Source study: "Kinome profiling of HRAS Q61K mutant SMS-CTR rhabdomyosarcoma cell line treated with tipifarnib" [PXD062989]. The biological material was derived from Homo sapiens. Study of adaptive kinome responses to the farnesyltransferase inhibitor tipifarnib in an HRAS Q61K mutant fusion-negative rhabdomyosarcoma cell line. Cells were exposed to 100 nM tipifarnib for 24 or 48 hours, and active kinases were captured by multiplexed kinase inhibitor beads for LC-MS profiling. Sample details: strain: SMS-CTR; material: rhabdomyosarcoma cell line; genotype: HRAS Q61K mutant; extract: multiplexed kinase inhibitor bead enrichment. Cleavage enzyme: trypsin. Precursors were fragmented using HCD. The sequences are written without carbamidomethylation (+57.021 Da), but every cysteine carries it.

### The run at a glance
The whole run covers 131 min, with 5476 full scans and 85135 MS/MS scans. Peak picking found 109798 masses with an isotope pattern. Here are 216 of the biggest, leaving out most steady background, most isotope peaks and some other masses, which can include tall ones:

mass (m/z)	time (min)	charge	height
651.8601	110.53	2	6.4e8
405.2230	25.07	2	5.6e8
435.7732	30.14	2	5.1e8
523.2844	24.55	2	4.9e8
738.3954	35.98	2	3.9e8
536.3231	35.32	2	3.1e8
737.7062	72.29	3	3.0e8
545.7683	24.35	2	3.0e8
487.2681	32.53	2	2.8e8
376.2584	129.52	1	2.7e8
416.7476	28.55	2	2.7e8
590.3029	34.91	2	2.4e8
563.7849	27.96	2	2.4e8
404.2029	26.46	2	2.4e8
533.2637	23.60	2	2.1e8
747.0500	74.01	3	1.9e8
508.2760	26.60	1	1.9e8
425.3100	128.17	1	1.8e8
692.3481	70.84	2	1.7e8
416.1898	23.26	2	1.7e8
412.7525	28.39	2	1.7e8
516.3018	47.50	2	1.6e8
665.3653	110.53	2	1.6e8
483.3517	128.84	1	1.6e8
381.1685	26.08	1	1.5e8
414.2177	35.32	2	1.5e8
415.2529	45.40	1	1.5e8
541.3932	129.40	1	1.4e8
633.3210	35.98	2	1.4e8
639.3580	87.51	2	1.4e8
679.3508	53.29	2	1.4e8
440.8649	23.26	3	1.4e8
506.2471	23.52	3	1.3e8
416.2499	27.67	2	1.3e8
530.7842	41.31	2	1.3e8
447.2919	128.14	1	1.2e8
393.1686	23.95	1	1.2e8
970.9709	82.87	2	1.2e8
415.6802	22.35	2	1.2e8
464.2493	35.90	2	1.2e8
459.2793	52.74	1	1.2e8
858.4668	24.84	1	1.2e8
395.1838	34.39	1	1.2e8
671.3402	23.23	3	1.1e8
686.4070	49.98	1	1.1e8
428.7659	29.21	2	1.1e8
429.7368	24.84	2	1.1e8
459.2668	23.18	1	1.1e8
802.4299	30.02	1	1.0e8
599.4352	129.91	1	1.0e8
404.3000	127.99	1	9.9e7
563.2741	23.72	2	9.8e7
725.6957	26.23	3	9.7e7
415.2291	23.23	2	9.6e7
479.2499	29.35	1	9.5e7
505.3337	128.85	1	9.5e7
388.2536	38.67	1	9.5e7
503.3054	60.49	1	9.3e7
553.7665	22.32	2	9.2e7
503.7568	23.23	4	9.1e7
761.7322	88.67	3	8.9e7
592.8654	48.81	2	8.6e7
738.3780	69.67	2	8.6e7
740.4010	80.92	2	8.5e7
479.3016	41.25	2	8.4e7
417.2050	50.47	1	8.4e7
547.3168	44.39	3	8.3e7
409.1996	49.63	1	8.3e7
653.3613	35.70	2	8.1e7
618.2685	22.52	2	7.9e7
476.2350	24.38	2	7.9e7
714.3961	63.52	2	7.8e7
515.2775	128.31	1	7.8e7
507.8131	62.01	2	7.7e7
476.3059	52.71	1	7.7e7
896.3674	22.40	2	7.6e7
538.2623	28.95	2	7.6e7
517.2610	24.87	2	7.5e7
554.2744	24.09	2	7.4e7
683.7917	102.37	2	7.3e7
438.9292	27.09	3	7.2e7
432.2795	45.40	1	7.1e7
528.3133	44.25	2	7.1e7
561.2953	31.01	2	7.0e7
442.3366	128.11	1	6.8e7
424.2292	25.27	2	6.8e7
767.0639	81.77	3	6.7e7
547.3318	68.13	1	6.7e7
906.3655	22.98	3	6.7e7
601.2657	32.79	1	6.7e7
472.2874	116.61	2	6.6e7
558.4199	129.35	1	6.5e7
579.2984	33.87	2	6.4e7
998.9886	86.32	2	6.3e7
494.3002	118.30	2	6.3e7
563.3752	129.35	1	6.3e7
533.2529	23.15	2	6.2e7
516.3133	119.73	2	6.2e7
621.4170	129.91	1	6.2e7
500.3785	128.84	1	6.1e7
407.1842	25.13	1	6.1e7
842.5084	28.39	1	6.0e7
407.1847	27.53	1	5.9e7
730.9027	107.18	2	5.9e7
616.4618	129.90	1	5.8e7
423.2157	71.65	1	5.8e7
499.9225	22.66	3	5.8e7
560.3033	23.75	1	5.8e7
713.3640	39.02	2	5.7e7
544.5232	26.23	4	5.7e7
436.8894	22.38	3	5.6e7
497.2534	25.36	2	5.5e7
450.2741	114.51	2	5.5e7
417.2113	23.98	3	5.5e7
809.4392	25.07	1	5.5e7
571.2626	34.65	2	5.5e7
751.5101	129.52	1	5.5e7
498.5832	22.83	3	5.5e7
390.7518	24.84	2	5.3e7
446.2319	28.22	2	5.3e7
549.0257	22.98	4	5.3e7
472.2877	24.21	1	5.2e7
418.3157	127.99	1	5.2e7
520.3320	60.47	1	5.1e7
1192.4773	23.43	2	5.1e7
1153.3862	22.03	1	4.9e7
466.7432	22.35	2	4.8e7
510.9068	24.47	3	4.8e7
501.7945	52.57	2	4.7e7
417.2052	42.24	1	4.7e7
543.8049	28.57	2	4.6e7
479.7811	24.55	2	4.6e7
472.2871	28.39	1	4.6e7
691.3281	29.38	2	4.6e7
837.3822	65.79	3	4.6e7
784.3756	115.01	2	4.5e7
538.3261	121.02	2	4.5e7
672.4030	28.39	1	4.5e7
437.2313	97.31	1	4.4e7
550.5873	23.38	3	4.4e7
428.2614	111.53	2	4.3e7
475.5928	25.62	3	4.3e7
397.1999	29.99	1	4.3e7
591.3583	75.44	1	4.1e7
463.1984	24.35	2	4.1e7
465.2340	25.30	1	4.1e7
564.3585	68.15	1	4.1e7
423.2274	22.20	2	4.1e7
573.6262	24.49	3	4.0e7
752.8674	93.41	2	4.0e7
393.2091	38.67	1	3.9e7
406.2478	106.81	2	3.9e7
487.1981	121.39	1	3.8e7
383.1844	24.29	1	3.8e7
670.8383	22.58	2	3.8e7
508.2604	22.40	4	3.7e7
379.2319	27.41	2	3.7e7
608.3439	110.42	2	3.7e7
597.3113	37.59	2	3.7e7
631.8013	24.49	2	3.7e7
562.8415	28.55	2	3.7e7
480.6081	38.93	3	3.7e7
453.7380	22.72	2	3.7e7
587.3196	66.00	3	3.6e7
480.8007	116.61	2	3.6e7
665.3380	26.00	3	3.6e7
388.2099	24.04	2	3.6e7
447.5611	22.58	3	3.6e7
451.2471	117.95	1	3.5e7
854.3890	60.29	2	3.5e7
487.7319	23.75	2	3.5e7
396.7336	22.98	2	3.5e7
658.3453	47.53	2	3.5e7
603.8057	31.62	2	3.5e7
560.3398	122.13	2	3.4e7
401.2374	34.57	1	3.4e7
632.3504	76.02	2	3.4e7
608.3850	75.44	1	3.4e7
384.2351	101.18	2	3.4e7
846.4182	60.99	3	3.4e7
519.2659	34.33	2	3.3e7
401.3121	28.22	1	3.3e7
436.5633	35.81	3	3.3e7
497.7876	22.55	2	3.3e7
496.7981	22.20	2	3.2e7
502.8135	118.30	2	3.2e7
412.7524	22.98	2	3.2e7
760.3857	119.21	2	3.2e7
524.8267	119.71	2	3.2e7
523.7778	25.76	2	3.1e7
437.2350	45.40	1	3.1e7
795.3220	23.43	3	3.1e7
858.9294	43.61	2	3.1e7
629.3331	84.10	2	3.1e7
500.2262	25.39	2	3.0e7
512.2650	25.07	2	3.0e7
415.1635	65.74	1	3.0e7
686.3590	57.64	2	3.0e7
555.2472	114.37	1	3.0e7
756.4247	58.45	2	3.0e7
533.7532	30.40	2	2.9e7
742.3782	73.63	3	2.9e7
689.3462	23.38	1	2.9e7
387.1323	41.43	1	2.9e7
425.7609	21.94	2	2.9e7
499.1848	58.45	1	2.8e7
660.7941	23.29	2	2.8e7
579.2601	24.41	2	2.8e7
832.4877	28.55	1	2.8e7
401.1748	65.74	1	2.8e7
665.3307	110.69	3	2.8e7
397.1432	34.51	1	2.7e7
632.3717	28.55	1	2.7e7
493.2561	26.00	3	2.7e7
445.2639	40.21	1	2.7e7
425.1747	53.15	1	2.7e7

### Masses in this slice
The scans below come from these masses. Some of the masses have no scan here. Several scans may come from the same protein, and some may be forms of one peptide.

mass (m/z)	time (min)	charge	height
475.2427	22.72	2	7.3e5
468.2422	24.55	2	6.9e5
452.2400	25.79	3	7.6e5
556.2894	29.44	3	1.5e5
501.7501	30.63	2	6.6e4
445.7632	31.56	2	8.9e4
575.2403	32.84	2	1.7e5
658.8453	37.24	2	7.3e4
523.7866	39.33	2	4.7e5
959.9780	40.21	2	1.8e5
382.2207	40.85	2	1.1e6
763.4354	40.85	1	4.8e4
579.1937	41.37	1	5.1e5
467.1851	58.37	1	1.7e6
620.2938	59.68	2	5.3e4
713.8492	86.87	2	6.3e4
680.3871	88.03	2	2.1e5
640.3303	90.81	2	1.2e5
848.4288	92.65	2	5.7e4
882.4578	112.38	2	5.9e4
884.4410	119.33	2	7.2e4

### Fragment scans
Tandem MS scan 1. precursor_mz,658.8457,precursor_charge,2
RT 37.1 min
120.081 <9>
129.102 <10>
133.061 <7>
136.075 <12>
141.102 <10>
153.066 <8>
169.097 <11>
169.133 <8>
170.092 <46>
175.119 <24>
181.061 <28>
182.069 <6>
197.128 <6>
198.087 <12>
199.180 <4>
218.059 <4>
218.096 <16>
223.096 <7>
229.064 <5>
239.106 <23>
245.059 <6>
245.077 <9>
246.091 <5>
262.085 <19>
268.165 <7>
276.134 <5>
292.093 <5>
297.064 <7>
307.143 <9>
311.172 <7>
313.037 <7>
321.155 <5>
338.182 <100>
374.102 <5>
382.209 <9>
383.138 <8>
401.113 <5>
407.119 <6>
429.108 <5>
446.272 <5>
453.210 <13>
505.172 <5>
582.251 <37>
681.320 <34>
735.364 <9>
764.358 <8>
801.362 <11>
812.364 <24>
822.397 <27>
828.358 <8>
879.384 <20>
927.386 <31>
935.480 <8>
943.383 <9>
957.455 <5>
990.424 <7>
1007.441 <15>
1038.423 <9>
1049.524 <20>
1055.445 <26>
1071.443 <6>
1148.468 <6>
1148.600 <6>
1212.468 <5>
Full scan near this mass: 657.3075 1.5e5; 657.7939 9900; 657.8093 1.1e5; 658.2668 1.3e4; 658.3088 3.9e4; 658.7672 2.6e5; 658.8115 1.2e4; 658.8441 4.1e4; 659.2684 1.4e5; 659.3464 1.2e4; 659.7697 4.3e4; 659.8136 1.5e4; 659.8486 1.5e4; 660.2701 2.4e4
Candidate sequences:
1) APVNISSSDLTGR [99%]
What each peak is: 175.119 = y1, 446.272 = y4, 735.364 = y7, 822.397 = y8, 935.480 = y9, 1049.524 = y10, 1148.600 = y11, 169.097 = b2, 268.165 = b3, 382.209 = b4, 141.102 = a2

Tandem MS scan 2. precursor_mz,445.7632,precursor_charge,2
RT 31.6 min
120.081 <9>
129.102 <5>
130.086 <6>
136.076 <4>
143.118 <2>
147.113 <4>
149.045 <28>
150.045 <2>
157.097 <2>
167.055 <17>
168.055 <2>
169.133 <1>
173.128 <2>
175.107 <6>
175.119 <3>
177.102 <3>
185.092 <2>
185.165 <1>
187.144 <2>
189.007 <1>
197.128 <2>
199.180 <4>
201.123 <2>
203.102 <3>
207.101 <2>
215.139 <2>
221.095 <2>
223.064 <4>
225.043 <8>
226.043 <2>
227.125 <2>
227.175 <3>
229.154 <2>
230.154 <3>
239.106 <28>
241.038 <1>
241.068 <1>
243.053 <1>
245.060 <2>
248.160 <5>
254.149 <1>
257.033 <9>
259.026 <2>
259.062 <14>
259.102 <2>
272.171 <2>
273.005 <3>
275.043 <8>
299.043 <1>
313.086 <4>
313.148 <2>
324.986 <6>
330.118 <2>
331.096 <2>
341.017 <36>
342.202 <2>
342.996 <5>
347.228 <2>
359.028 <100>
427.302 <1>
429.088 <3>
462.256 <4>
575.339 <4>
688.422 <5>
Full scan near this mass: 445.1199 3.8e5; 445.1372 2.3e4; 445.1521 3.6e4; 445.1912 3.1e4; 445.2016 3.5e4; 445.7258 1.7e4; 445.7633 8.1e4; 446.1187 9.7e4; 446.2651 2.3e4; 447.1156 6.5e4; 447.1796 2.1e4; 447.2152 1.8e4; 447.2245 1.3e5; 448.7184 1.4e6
Candidate sequences:
1) TTLLDVTK [85%]
What each peak is: 147.113 = y1, 248.160 = y2, 347.228 = y3, 462.256 = y4, 575.339 = y5, 688.422 = y6, 203.102 = b2, 129.102 = y1-H2O, 130.086 = y1-NH3, 185.092 = b2-H2O, 175.107 = a2

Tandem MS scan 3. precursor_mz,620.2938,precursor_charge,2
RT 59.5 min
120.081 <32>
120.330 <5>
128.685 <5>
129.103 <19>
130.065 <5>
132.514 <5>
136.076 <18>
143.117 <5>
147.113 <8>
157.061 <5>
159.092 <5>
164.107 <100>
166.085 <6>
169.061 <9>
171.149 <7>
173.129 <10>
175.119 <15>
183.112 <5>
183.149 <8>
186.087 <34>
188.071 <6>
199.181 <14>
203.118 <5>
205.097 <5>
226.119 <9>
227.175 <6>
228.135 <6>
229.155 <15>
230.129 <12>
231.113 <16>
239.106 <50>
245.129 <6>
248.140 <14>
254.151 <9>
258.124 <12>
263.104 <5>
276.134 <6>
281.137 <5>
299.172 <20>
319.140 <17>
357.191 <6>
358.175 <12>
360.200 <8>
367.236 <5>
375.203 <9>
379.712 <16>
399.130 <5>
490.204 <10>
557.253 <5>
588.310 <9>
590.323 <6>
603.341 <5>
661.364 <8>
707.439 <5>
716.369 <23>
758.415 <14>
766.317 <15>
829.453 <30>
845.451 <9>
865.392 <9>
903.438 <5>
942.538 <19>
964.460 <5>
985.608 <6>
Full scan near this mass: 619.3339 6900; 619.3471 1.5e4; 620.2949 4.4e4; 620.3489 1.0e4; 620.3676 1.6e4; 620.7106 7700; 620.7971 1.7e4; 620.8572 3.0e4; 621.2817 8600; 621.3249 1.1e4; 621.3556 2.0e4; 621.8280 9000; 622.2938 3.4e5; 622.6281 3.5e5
Candidate sequences:
1) QFVVFEGNHY [99%]
What each peak is: 319.140 = y2, 490.204 = y4, 766.317 = y6, 865.392 = y7, 964.460 = y8, 276.134 = b2, 375.203 = b3, 258.124 = b2-H2O, 357.191 = b3-H2O, 358.175 = b3-NH3, 903.438 = b8-H2O, 248.140 = a2, 120.081 = imm F, 136.076 = imm Y

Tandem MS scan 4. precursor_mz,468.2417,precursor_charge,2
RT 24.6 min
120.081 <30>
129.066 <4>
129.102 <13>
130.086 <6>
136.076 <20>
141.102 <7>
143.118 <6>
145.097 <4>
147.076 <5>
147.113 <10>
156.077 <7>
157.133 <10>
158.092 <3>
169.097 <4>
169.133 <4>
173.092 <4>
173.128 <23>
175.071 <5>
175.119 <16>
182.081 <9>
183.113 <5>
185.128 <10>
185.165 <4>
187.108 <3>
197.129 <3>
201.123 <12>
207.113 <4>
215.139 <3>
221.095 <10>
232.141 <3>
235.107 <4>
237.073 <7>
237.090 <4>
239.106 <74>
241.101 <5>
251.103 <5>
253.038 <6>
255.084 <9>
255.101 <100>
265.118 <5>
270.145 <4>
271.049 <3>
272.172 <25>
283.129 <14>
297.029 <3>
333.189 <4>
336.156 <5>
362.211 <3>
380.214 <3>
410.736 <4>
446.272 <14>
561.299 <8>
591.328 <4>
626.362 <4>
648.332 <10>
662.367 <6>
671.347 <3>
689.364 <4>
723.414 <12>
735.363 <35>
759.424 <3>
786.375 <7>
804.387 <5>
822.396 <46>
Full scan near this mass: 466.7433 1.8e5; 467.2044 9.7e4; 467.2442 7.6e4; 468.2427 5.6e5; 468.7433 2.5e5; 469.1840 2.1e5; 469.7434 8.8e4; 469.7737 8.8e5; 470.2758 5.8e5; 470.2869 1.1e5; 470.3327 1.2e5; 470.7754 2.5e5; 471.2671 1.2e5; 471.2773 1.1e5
Compared with scan 1, this peptide measures about 381.21 Da lighter. Recurring here: that scan's y1, y4, y7 and y8.
Candidate sequences:
1) ISSSDLTGR [99%]
What each peak is: 175.119 = y1, 232.141 = y2, 333.189 = y3, 446.272 = y4, 561.299 = y5, 648.332 = y6, 735.363 = y7, 822.396 = y8, 201.123 = b2, 158.092 = y1-NH3, 804.387 = y8-H2O, 183.113 = b2-H2O, 270.145 = b3-H2O, 173.128 = a2

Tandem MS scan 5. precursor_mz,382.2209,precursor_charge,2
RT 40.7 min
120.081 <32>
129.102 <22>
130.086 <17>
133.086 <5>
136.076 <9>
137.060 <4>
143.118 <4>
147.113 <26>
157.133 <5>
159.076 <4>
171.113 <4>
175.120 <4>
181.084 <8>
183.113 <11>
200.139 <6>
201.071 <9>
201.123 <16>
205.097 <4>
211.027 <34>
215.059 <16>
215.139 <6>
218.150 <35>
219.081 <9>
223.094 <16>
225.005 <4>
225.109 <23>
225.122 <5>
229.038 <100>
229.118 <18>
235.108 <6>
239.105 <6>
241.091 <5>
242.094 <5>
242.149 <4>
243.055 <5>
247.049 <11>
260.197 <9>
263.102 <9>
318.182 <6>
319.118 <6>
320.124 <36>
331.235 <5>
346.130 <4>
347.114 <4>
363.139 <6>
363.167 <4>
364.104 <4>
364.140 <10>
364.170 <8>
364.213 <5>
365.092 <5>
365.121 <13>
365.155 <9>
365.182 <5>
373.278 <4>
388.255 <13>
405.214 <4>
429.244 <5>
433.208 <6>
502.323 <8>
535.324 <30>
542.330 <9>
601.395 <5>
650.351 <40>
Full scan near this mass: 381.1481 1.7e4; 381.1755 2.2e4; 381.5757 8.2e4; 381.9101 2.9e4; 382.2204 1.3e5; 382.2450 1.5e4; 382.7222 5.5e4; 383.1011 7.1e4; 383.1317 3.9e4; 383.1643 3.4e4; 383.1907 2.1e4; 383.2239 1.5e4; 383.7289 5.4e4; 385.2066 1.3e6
Candidate sequences:
1) IDFGLAK [99%]
What each peak is: 147.113 = y1, 218.150 = y2, 331.235 = y3, 388.255 = y4, 535.324 = y5, 650.351 = y6, 229.118 = b2, 433.208 = b4, 129.102 = y1-H2O, 130.086 = y1-NH3, 200.139 = y2-H2O, 201.123 = a2, 405.214 = a4, 242.149 = GLA internal, 318.182 = FGL internal, 320.124 = DFG internal, 120.081 = imm F

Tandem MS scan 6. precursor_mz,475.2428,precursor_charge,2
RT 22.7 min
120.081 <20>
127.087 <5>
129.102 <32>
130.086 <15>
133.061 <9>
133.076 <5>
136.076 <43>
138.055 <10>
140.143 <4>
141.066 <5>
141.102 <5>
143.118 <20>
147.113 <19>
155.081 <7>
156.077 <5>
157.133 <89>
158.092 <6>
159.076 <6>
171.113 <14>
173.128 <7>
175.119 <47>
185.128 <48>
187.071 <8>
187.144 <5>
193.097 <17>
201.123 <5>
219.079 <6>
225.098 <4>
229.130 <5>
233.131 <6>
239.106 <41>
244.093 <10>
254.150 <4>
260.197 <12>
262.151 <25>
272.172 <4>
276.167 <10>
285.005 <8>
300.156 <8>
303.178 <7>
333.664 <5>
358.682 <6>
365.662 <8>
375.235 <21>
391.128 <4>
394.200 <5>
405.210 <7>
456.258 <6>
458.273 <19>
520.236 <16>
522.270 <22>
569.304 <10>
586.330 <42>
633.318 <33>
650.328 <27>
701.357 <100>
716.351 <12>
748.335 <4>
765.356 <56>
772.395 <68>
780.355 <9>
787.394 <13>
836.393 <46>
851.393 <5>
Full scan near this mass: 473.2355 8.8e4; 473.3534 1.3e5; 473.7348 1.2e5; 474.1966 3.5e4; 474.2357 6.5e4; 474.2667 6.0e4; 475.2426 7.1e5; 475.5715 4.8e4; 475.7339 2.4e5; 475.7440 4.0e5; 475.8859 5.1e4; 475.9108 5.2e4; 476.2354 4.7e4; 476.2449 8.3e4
Candidate sequences:
1) LADQM[Oxidation]ISR [99%]
What each peak is: 175.119 = y1, 262.151 = y2, 375.235 = y3, 522.270 = y4, 650.328 = y5, 765.356 = y6, 836.393 = y7, 185.128 = b2, 300.156 = b3, 158.092 = y1-NH3, 458.273 = y4-CH4SO, 586.330 = y5-CH4SO, 701.357 = y6-CH4SO, 748.335 = y6-NH3, 772.395 = y7-CH4SO, 157.133 = a2, 391.128 = DQM[Oxidation] internal

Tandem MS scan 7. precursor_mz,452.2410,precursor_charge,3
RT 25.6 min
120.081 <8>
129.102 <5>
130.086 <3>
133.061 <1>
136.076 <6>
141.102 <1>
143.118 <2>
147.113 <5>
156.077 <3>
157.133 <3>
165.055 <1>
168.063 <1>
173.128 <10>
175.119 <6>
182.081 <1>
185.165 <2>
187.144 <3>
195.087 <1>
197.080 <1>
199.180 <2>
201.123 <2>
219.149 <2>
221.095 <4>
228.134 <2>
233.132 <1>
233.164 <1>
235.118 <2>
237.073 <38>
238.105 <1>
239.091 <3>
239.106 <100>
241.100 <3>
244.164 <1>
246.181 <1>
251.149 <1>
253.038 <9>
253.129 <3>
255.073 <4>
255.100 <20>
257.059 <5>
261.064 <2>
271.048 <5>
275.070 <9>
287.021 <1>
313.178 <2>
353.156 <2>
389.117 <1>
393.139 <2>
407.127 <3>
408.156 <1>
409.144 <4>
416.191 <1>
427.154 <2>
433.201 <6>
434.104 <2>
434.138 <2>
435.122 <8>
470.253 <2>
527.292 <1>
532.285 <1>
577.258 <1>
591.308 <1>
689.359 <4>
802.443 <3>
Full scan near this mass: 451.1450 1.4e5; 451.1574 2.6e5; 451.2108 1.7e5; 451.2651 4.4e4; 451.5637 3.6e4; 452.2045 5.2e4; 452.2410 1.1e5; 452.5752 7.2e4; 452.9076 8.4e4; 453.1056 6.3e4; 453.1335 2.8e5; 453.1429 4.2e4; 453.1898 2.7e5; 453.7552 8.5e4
Candidate sequences:
1) SINTHLGIEQSR [55%]
What each peak is: 175.119 = y1, 689.359 = y6, 802.443 = y7, 470.253 = y8 2+, 201.123 = b2, 173.128 = a2

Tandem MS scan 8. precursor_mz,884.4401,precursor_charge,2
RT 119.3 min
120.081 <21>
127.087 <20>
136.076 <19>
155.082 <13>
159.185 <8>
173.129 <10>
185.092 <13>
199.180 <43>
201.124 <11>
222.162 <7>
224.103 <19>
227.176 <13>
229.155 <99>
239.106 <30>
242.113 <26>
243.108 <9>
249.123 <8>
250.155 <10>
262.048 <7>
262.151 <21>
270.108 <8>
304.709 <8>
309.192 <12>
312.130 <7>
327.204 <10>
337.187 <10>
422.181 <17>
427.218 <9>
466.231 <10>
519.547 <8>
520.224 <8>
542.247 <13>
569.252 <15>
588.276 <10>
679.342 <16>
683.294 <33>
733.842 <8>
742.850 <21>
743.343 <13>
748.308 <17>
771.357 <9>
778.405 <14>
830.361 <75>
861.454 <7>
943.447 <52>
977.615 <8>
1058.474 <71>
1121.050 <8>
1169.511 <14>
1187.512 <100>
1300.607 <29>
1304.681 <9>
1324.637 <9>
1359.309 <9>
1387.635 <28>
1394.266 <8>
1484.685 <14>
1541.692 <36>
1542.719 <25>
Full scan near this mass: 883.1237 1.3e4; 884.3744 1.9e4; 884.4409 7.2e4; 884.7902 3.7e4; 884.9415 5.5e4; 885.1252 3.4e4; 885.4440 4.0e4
Candidate sequences:
1) LLGPSLEDLFNFCSR [99%]
What each peak is: 262.151 = y2, 422.181 = y3, 569.252 = y4, 683.294 = y5, 830.361 = y6, 943.447 = y7, 1058.474 = y8, 1187.512 = y9, 1300.607 = y10, 1387.635 = y11, 1484.685 = y12, 742.850 = y12 2+, 1541.692 = y13, 771.357 = y13 2+, 227.176 = b2, 1169.511 = y9-H2O, 733.842 = y12-H2O 2+, 199.180 = a2, 127.087 = GP-CO internal, 155.082 = GP internal, 173.129 = SL-CO internal, 185.092 = PS internal, 201.124 = SL internal, 224.103 = GPS-H2O internal, 242.113 = GPS internal, 427.218 = PSLE internal, 542.247 = PSLED internal, 120.081 = imm F

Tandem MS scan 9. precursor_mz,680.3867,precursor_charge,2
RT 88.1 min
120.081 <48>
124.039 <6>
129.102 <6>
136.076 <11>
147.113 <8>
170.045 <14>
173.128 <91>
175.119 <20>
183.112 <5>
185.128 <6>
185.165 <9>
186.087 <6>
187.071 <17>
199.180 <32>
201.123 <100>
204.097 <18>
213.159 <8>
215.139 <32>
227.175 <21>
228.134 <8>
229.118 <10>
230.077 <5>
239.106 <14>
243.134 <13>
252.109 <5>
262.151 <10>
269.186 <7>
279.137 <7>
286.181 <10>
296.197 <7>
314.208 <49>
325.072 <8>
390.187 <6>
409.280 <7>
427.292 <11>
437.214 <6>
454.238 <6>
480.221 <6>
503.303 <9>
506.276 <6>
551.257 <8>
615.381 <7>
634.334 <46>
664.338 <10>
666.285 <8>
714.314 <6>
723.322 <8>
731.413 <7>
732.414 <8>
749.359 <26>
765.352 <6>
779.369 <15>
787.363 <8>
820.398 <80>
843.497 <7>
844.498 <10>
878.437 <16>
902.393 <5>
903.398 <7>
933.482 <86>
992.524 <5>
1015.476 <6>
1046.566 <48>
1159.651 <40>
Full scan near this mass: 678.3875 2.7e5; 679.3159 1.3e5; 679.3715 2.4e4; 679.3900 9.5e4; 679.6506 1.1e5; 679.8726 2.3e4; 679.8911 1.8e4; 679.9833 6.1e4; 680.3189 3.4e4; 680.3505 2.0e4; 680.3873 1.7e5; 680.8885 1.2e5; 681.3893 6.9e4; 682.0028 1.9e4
Candidate sequences:
1) TVLLLADQMISR [99%]
What each peak is: 175.119 = y1, 262.151 = y2, 506.276 = y4, 634.334 = y5, 749.359 = y6, 820.398 = y7, 933.482 = y8, 1046.566 = y9, 1159.651 = y10, 201.123 = b2, 314.208 = b3, 427.292 = b4, 183.112 = b2-H2O, 296.197 = b3-H2O, 409.280 = b4-H2O, 173.128 = a2, 185.128 = LA internal, 185.165 = VL-CO internal, 187.071 = AD internal, 199.180 = LL-CO internal, 213.159 = VL internal, 227.175 = LL internal

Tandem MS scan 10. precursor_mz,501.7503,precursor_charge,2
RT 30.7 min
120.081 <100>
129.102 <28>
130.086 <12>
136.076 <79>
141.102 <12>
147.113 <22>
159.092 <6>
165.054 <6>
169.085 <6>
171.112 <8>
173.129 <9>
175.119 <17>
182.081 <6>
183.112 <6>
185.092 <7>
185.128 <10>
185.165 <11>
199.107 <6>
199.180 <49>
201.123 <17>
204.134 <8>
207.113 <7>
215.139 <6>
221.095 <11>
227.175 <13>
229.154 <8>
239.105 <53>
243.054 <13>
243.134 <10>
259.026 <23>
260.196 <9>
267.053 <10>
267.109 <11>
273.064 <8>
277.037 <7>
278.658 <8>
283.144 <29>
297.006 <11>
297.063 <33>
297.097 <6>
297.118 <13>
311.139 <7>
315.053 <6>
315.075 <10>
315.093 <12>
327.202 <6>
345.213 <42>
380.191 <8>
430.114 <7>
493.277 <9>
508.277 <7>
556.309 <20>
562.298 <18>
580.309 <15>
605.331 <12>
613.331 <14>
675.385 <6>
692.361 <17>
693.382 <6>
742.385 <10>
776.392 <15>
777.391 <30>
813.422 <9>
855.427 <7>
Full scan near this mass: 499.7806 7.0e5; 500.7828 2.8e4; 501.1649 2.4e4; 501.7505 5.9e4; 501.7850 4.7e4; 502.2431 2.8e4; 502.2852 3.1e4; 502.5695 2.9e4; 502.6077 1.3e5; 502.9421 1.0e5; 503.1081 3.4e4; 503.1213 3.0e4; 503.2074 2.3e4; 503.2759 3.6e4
Candidate sequences:
1) FYSPYPTK [99%]
What each peak is: 147.113 = y1, 345.213 = y3, 508.277 = y4, 605.331 = y5, 692.361 = y6, 855.427 = y7, 311.139 = b2, 129.102 = y1-H2O, 130.086 = y1-NH3, 327.202 = y3-H2O, 283.144 = a2, 120.081 = imm F, 136.076 = imm Y

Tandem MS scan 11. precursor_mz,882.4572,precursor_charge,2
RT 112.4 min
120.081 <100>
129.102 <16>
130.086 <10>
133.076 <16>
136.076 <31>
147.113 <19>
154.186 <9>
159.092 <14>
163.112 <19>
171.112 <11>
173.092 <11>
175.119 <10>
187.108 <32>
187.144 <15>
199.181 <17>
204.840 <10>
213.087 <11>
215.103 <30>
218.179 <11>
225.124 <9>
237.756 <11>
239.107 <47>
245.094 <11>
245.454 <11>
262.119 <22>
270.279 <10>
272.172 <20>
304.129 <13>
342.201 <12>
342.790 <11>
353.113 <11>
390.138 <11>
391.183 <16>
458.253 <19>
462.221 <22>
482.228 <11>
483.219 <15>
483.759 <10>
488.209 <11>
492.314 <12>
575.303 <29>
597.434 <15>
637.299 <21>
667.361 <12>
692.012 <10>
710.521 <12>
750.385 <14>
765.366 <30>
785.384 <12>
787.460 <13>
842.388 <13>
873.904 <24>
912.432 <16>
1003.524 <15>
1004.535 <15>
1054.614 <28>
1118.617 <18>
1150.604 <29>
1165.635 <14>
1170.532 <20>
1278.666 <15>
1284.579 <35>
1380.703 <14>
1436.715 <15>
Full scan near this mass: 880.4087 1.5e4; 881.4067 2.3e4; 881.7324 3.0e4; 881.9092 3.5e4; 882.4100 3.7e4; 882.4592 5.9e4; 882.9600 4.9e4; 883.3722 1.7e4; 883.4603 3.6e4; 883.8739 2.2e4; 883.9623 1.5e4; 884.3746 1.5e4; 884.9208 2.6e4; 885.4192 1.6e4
Candidate sequences:
1) DVLGTGAFSEVILAEDK [99%]
What each peak is: 147.113 = y1, 391.183 = y3, 462.221 = y4, 575.303 = y5, 787.460 = y7, 1003.524 = y9, 1150.604 = y10, 1278.666 = y12, 1436.715 = y14, 215.103 = b2, 129.102 = y1-H2O, 130.086 = y1-NH3, 187.108 = a2, 342.201 = EVI internal, 120.081 = imm F, 1004.535 = y9 13C

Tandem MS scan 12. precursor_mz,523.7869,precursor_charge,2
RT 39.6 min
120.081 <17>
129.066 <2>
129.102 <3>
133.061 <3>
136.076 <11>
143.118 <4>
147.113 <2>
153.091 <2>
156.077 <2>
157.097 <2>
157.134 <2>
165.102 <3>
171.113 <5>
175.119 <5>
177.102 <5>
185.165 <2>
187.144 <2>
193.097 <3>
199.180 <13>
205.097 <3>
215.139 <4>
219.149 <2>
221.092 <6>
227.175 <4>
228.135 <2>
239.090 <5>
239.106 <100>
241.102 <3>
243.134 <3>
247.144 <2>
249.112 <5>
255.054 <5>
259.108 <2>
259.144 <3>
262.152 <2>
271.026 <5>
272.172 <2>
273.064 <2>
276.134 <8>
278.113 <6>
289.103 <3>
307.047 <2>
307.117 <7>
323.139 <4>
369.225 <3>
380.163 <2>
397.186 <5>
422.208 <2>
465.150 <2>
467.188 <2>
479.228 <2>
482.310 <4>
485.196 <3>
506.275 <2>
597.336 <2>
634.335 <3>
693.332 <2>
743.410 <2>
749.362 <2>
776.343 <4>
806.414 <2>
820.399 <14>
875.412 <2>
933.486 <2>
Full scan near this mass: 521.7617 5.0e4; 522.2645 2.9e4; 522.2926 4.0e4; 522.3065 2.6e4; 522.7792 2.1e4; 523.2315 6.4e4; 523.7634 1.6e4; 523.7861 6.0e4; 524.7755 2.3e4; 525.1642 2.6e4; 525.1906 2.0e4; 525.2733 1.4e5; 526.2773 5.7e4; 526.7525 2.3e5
Relative to scan 9, this peptide measures about 313.20 Da lighter. Recurring here: scan 9's y1, y2, y4, y5, y6, y7 and y8.
Candidate sequences:
1) LLADQMISR [90%]
What each peak is: 175.119 = y1, 262.152 = y2, 506.275 = y4, 634.335 = y5, 749.362 = y6, 820.399 = y7, 933.486 = y8, 227.175 = b2, 199.180 = a2

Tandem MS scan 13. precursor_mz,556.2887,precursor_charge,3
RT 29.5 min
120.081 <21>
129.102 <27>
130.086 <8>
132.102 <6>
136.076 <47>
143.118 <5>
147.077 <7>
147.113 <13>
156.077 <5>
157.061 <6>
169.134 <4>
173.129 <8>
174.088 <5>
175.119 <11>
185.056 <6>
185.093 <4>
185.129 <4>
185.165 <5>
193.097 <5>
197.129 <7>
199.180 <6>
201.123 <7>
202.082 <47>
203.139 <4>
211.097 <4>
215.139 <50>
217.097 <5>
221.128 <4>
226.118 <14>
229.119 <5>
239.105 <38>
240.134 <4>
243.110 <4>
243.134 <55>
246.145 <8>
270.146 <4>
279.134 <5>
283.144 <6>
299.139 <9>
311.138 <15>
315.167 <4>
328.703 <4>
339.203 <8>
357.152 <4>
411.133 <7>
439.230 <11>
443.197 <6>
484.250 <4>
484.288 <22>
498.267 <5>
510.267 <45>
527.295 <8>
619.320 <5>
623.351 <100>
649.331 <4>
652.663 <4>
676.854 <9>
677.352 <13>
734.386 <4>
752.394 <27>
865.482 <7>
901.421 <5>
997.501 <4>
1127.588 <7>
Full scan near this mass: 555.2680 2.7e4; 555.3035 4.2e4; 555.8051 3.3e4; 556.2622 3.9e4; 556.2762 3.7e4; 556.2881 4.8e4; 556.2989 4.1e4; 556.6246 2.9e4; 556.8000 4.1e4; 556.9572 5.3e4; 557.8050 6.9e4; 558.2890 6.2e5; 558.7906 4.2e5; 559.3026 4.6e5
Candidate sequences:
1) TIFKDFYELEPHK [80%]
What each peak is: 147.113 = y1, 510.267 = y4, 623.351 = y5, 215.139 = b2, 752.394 = b6, 129.102 = y1-H2O, 130.086 = y1-NH3, 197.129 = b2-H2O, 734.386 = b6-H2O, 120.081 = imm F, 136.076 = imm Y

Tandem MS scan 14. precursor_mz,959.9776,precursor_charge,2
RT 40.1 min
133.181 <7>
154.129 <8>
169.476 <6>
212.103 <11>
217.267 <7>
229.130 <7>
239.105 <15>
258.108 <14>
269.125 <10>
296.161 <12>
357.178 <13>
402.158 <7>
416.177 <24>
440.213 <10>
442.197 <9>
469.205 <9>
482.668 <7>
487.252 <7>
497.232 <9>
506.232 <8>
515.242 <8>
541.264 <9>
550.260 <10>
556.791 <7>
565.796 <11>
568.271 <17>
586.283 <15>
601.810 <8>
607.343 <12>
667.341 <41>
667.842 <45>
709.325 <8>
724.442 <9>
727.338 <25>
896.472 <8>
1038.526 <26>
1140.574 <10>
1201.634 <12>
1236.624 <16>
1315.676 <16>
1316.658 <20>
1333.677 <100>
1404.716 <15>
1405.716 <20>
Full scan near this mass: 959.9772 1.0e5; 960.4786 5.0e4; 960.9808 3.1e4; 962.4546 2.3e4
Candidate sequences:
1) GTQEVAPPTPLTPTSHTAN [90%]
What each peak is: 727.338 = y7, 1038.526 = y10, 1236.624 = y12, 1333.677 = y13, 667.341 = y13 2+, 1404.716 = y14, 416.177 = b4, 515.242 = b5, 586.283 = b6, 709.325 = y7-H2O, 1315.676 = y13-H2O, 1316.658 = y13-NH3, 269.125 = b3-H2O, 497.232 = b5-H2O, 568.271 = b6-H2O, 487.252 = a5, 258.108 = QE internal, 296.161 = PPT internal, 357.178 = QEV internal, 607.343 = PPTPLT internal, 667.842 = y13 2+ 13C, 1405.716 = y14 13C

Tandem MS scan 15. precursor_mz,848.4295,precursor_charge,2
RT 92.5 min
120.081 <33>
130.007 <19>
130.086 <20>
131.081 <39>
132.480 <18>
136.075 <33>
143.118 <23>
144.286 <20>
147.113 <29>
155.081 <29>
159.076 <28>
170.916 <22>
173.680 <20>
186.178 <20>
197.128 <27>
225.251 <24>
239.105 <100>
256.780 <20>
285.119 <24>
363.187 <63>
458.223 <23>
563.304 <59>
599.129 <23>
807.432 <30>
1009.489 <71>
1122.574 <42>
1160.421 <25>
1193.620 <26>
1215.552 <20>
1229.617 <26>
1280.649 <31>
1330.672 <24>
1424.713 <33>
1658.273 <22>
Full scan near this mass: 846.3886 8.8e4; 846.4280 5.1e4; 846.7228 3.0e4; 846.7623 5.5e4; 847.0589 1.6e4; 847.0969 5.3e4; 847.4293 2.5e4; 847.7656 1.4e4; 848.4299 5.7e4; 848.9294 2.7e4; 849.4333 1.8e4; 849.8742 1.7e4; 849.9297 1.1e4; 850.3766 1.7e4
Candidate sequences:
1) SALGSSALSDMISISEK [99%]
What each peak is: 147.113 = y1, 363.187 = y3, 563.304 = y5, 807.432 = y7, 1009.489 = y9, 1122.574 = y10, 1193.620 = y11, 1280.649 = y12, 1424.713 = y14, 159.076 = b2, 130.086 = y1-NH3, 131.081 = a2

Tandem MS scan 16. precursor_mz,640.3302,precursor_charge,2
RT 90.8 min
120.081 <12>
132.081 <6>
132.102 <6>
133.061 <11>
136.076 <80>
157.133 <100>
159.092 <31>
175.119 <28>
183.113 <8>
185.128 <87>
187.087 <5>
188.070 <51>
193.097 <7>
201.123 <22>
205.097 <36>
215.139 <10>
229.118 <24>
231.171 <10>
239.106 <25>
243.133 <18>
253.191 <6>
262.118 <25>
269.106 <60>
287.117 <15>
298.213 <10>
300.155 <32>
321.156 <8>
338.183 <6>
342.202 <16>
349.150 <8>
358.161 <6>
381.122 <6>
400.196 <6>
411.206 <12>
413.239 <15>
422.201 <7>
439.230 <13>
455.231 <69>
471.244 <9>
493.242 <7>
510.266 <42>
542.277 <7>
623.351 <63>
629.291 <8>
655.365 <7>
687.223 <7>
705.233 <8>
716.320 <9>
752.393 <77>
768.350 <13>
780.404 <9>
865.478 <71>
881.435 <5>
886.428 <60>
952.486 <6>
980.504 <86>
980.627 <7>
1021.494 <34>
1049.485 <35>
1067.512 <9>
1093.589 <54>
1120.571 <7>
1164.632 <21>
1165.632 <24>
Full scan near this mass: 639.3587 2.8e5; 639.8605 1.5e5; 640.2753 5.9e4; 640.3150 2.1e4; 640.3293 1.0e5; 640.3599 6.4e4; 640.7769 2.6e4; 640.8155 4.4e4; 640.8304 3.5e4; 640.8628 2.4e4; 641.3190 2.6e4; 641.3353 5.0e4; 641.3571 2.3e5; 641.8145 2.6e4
Candidate sequences:
1) RDDLESLGYVL [75%]
What each peak is: 132.102 = y1, 231.171 = y2, 629.291 = b5, 716.320 = b6, 886.428 = b8, 1049.485 = b9, 1021.494 = a9, 136.076 = imm Y

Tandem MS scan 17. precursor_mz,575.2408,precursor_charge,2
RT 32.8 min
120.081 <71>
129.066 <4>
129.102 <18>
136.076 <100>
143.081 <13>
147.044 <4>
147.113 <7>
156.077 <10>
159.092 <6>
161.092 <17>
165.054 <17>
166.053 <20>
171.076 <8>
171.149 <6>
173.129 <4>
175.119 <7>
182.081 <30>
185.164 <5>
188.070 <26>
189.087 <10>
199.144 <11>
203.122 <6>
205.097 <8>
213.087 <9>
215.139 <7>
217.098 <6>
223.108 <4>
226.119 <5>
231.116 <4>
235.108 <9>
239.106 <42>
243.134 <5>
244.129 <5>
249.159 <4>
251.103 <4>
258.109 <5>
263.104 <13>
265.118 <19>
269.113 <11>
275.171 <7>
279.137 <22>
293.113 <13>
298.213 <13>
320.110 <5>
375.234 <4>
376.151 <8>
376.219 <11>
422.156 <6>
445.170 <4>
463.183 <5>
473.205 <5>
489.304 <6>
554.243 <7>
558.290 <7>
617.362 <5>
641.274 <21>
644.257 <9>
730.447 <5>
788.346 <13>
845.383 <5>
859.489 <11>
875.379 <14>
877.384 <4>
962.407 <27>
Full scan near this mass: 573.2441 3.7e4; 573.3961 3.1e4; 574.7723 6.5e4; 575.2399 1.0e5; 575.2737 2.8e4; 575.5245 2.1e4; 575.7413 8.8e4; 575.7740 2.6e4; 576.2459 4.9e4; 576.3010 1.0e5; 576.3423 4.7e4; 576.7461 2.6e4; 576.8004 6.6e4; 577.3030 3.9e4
Candidate sequences:
1) FDDKPDYSY [60%]
What each peak is: 182.081 = y1, 269.113 = y2, 644.257 = y5, 263.104 = b2, 251.103 = y2-H2O, 235.108 = a2, 376.151 = PDY internal, 463.183 = PDYS internal, 120.081 = imm F, 136.076 = imm Y

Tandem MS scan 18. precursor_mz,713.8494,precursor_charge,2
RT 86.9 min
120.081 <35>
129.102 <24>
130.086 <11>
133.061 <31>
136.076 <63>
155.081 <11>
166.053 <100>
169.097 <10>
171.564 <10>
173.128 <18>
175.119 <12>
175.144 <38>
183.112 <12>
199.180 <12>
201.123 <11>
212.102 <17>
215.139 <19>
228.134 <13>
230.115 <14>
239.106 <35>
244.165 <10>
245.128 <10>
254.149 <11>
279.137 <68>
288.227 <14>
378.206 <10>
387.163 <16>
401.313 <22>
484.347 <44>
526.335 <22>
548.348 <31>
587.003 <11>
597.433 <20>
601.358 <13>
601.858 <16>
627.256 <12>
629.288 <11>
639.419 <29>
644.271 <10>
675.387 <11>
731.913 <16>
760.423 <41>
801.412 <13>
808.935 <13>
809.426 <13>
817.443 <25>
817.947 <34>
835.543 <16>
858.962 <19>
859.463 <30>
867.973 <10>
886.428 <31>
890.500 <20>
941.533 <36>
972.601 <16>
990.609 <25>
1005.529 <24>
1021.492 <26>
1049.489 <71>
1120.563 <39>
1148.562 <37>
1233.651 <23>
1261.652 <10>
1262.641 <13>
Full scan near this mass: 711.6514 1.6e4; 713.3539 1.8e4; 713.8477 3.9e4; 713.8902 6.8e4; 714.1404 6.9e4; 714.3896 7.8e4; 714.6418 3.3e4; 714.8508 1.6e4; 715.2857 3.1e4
Candidate sequences:
1) RDDLESLGYVLM[Oxidation] [99%]
What each peak is: 166.053 = y1, 279.137 = y2, 378.206 = y3, 387.163 = b3, 629.288 = b5, 886.428 = b8, 1049.489 = b9, 1148.562 = b10, 1261.652 = b11, 215.139 = y2-CH4SO, 1021.492 = a9, 1120.563 = a10, 1233.651 = a11, 136.076 = imm Y

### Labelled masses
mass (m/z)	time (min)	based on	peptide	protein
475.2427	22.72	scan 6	LADQM[Oxidation]ISR	CSNK1D (or a close relative)
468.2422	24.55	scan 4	ISSSDLTGR	CSNK1D
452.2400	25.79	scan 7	SINTHLGIEQSR (uncertain)	CSNK1D (or a close relative), if the peptide is right
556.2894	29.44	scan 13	TIFKDFYELEPHK (uncertain)	-
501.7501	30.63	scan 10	FYSPYPTK	RPN1
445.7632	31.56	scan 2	TTLLDVTK	ASAH1 (or a close relative)
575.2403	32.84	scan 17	FDDKPDYSY (uncertain)	CSNK1D (or a close relative), if the peptide is right
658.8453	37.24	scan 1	APVNISSSDLTGR	CSNK1D
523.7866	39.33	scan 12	LLADQMISR	CSNK1D (or a close relative)
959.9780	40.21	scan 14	GTQEVAPPTPLTPTSHTAN	CSNK1D
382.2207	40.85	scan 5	IDFGLAK	CSNK1D (or a close relative)
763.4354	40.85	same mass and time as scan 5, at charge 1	IDFGLAK	CSNK1D (or a close relative)
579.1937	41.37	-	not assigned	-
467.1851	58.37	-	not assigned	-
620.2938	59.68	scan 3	QFVVFEGNHY	RPN1
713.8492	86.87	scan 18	RDDLESLGYVLM[Oxidation]	CSNK1D (or a close relative)
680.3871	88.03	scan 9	TVLLLADQMISR	CSNK1D (or a close relative)
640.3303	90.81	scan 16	RDDLESLGYVL (uncertain)	CSNK1D (or a close relative), if the peptide is right
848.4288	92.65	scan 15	SALGSSALSDMISISEK	FER
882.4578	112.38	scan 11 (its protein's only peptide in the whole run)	DVLGTGAFSEVILAEDK	CAMK1 (rests on one peptide)
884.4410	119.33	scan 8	LLGPSLEDLFNFCSR	CSNK1D (or a close relative)

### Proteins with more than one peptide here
- Scans 1, 4, 5, 6, 8, 9, 12, 14 and 18: 9 peptides of Casein kinase I isoform delta (CSNK1D, P48730). These scans cover residues 84-98, 104-115, 148-154, 193-204, 336-354 and 377-389 of its 415 residues. 6 of the peptides could also come from a close relative. Scans 7, 16 and 17 may belong here too.
- Scans 3 and 10: 2 peptides of Dolichyl-diphosphooligosaccharide--protein glycosyltransferase subunit 1 (RPN1, P04843). These scans cover residues 152-169 of its 607 residues.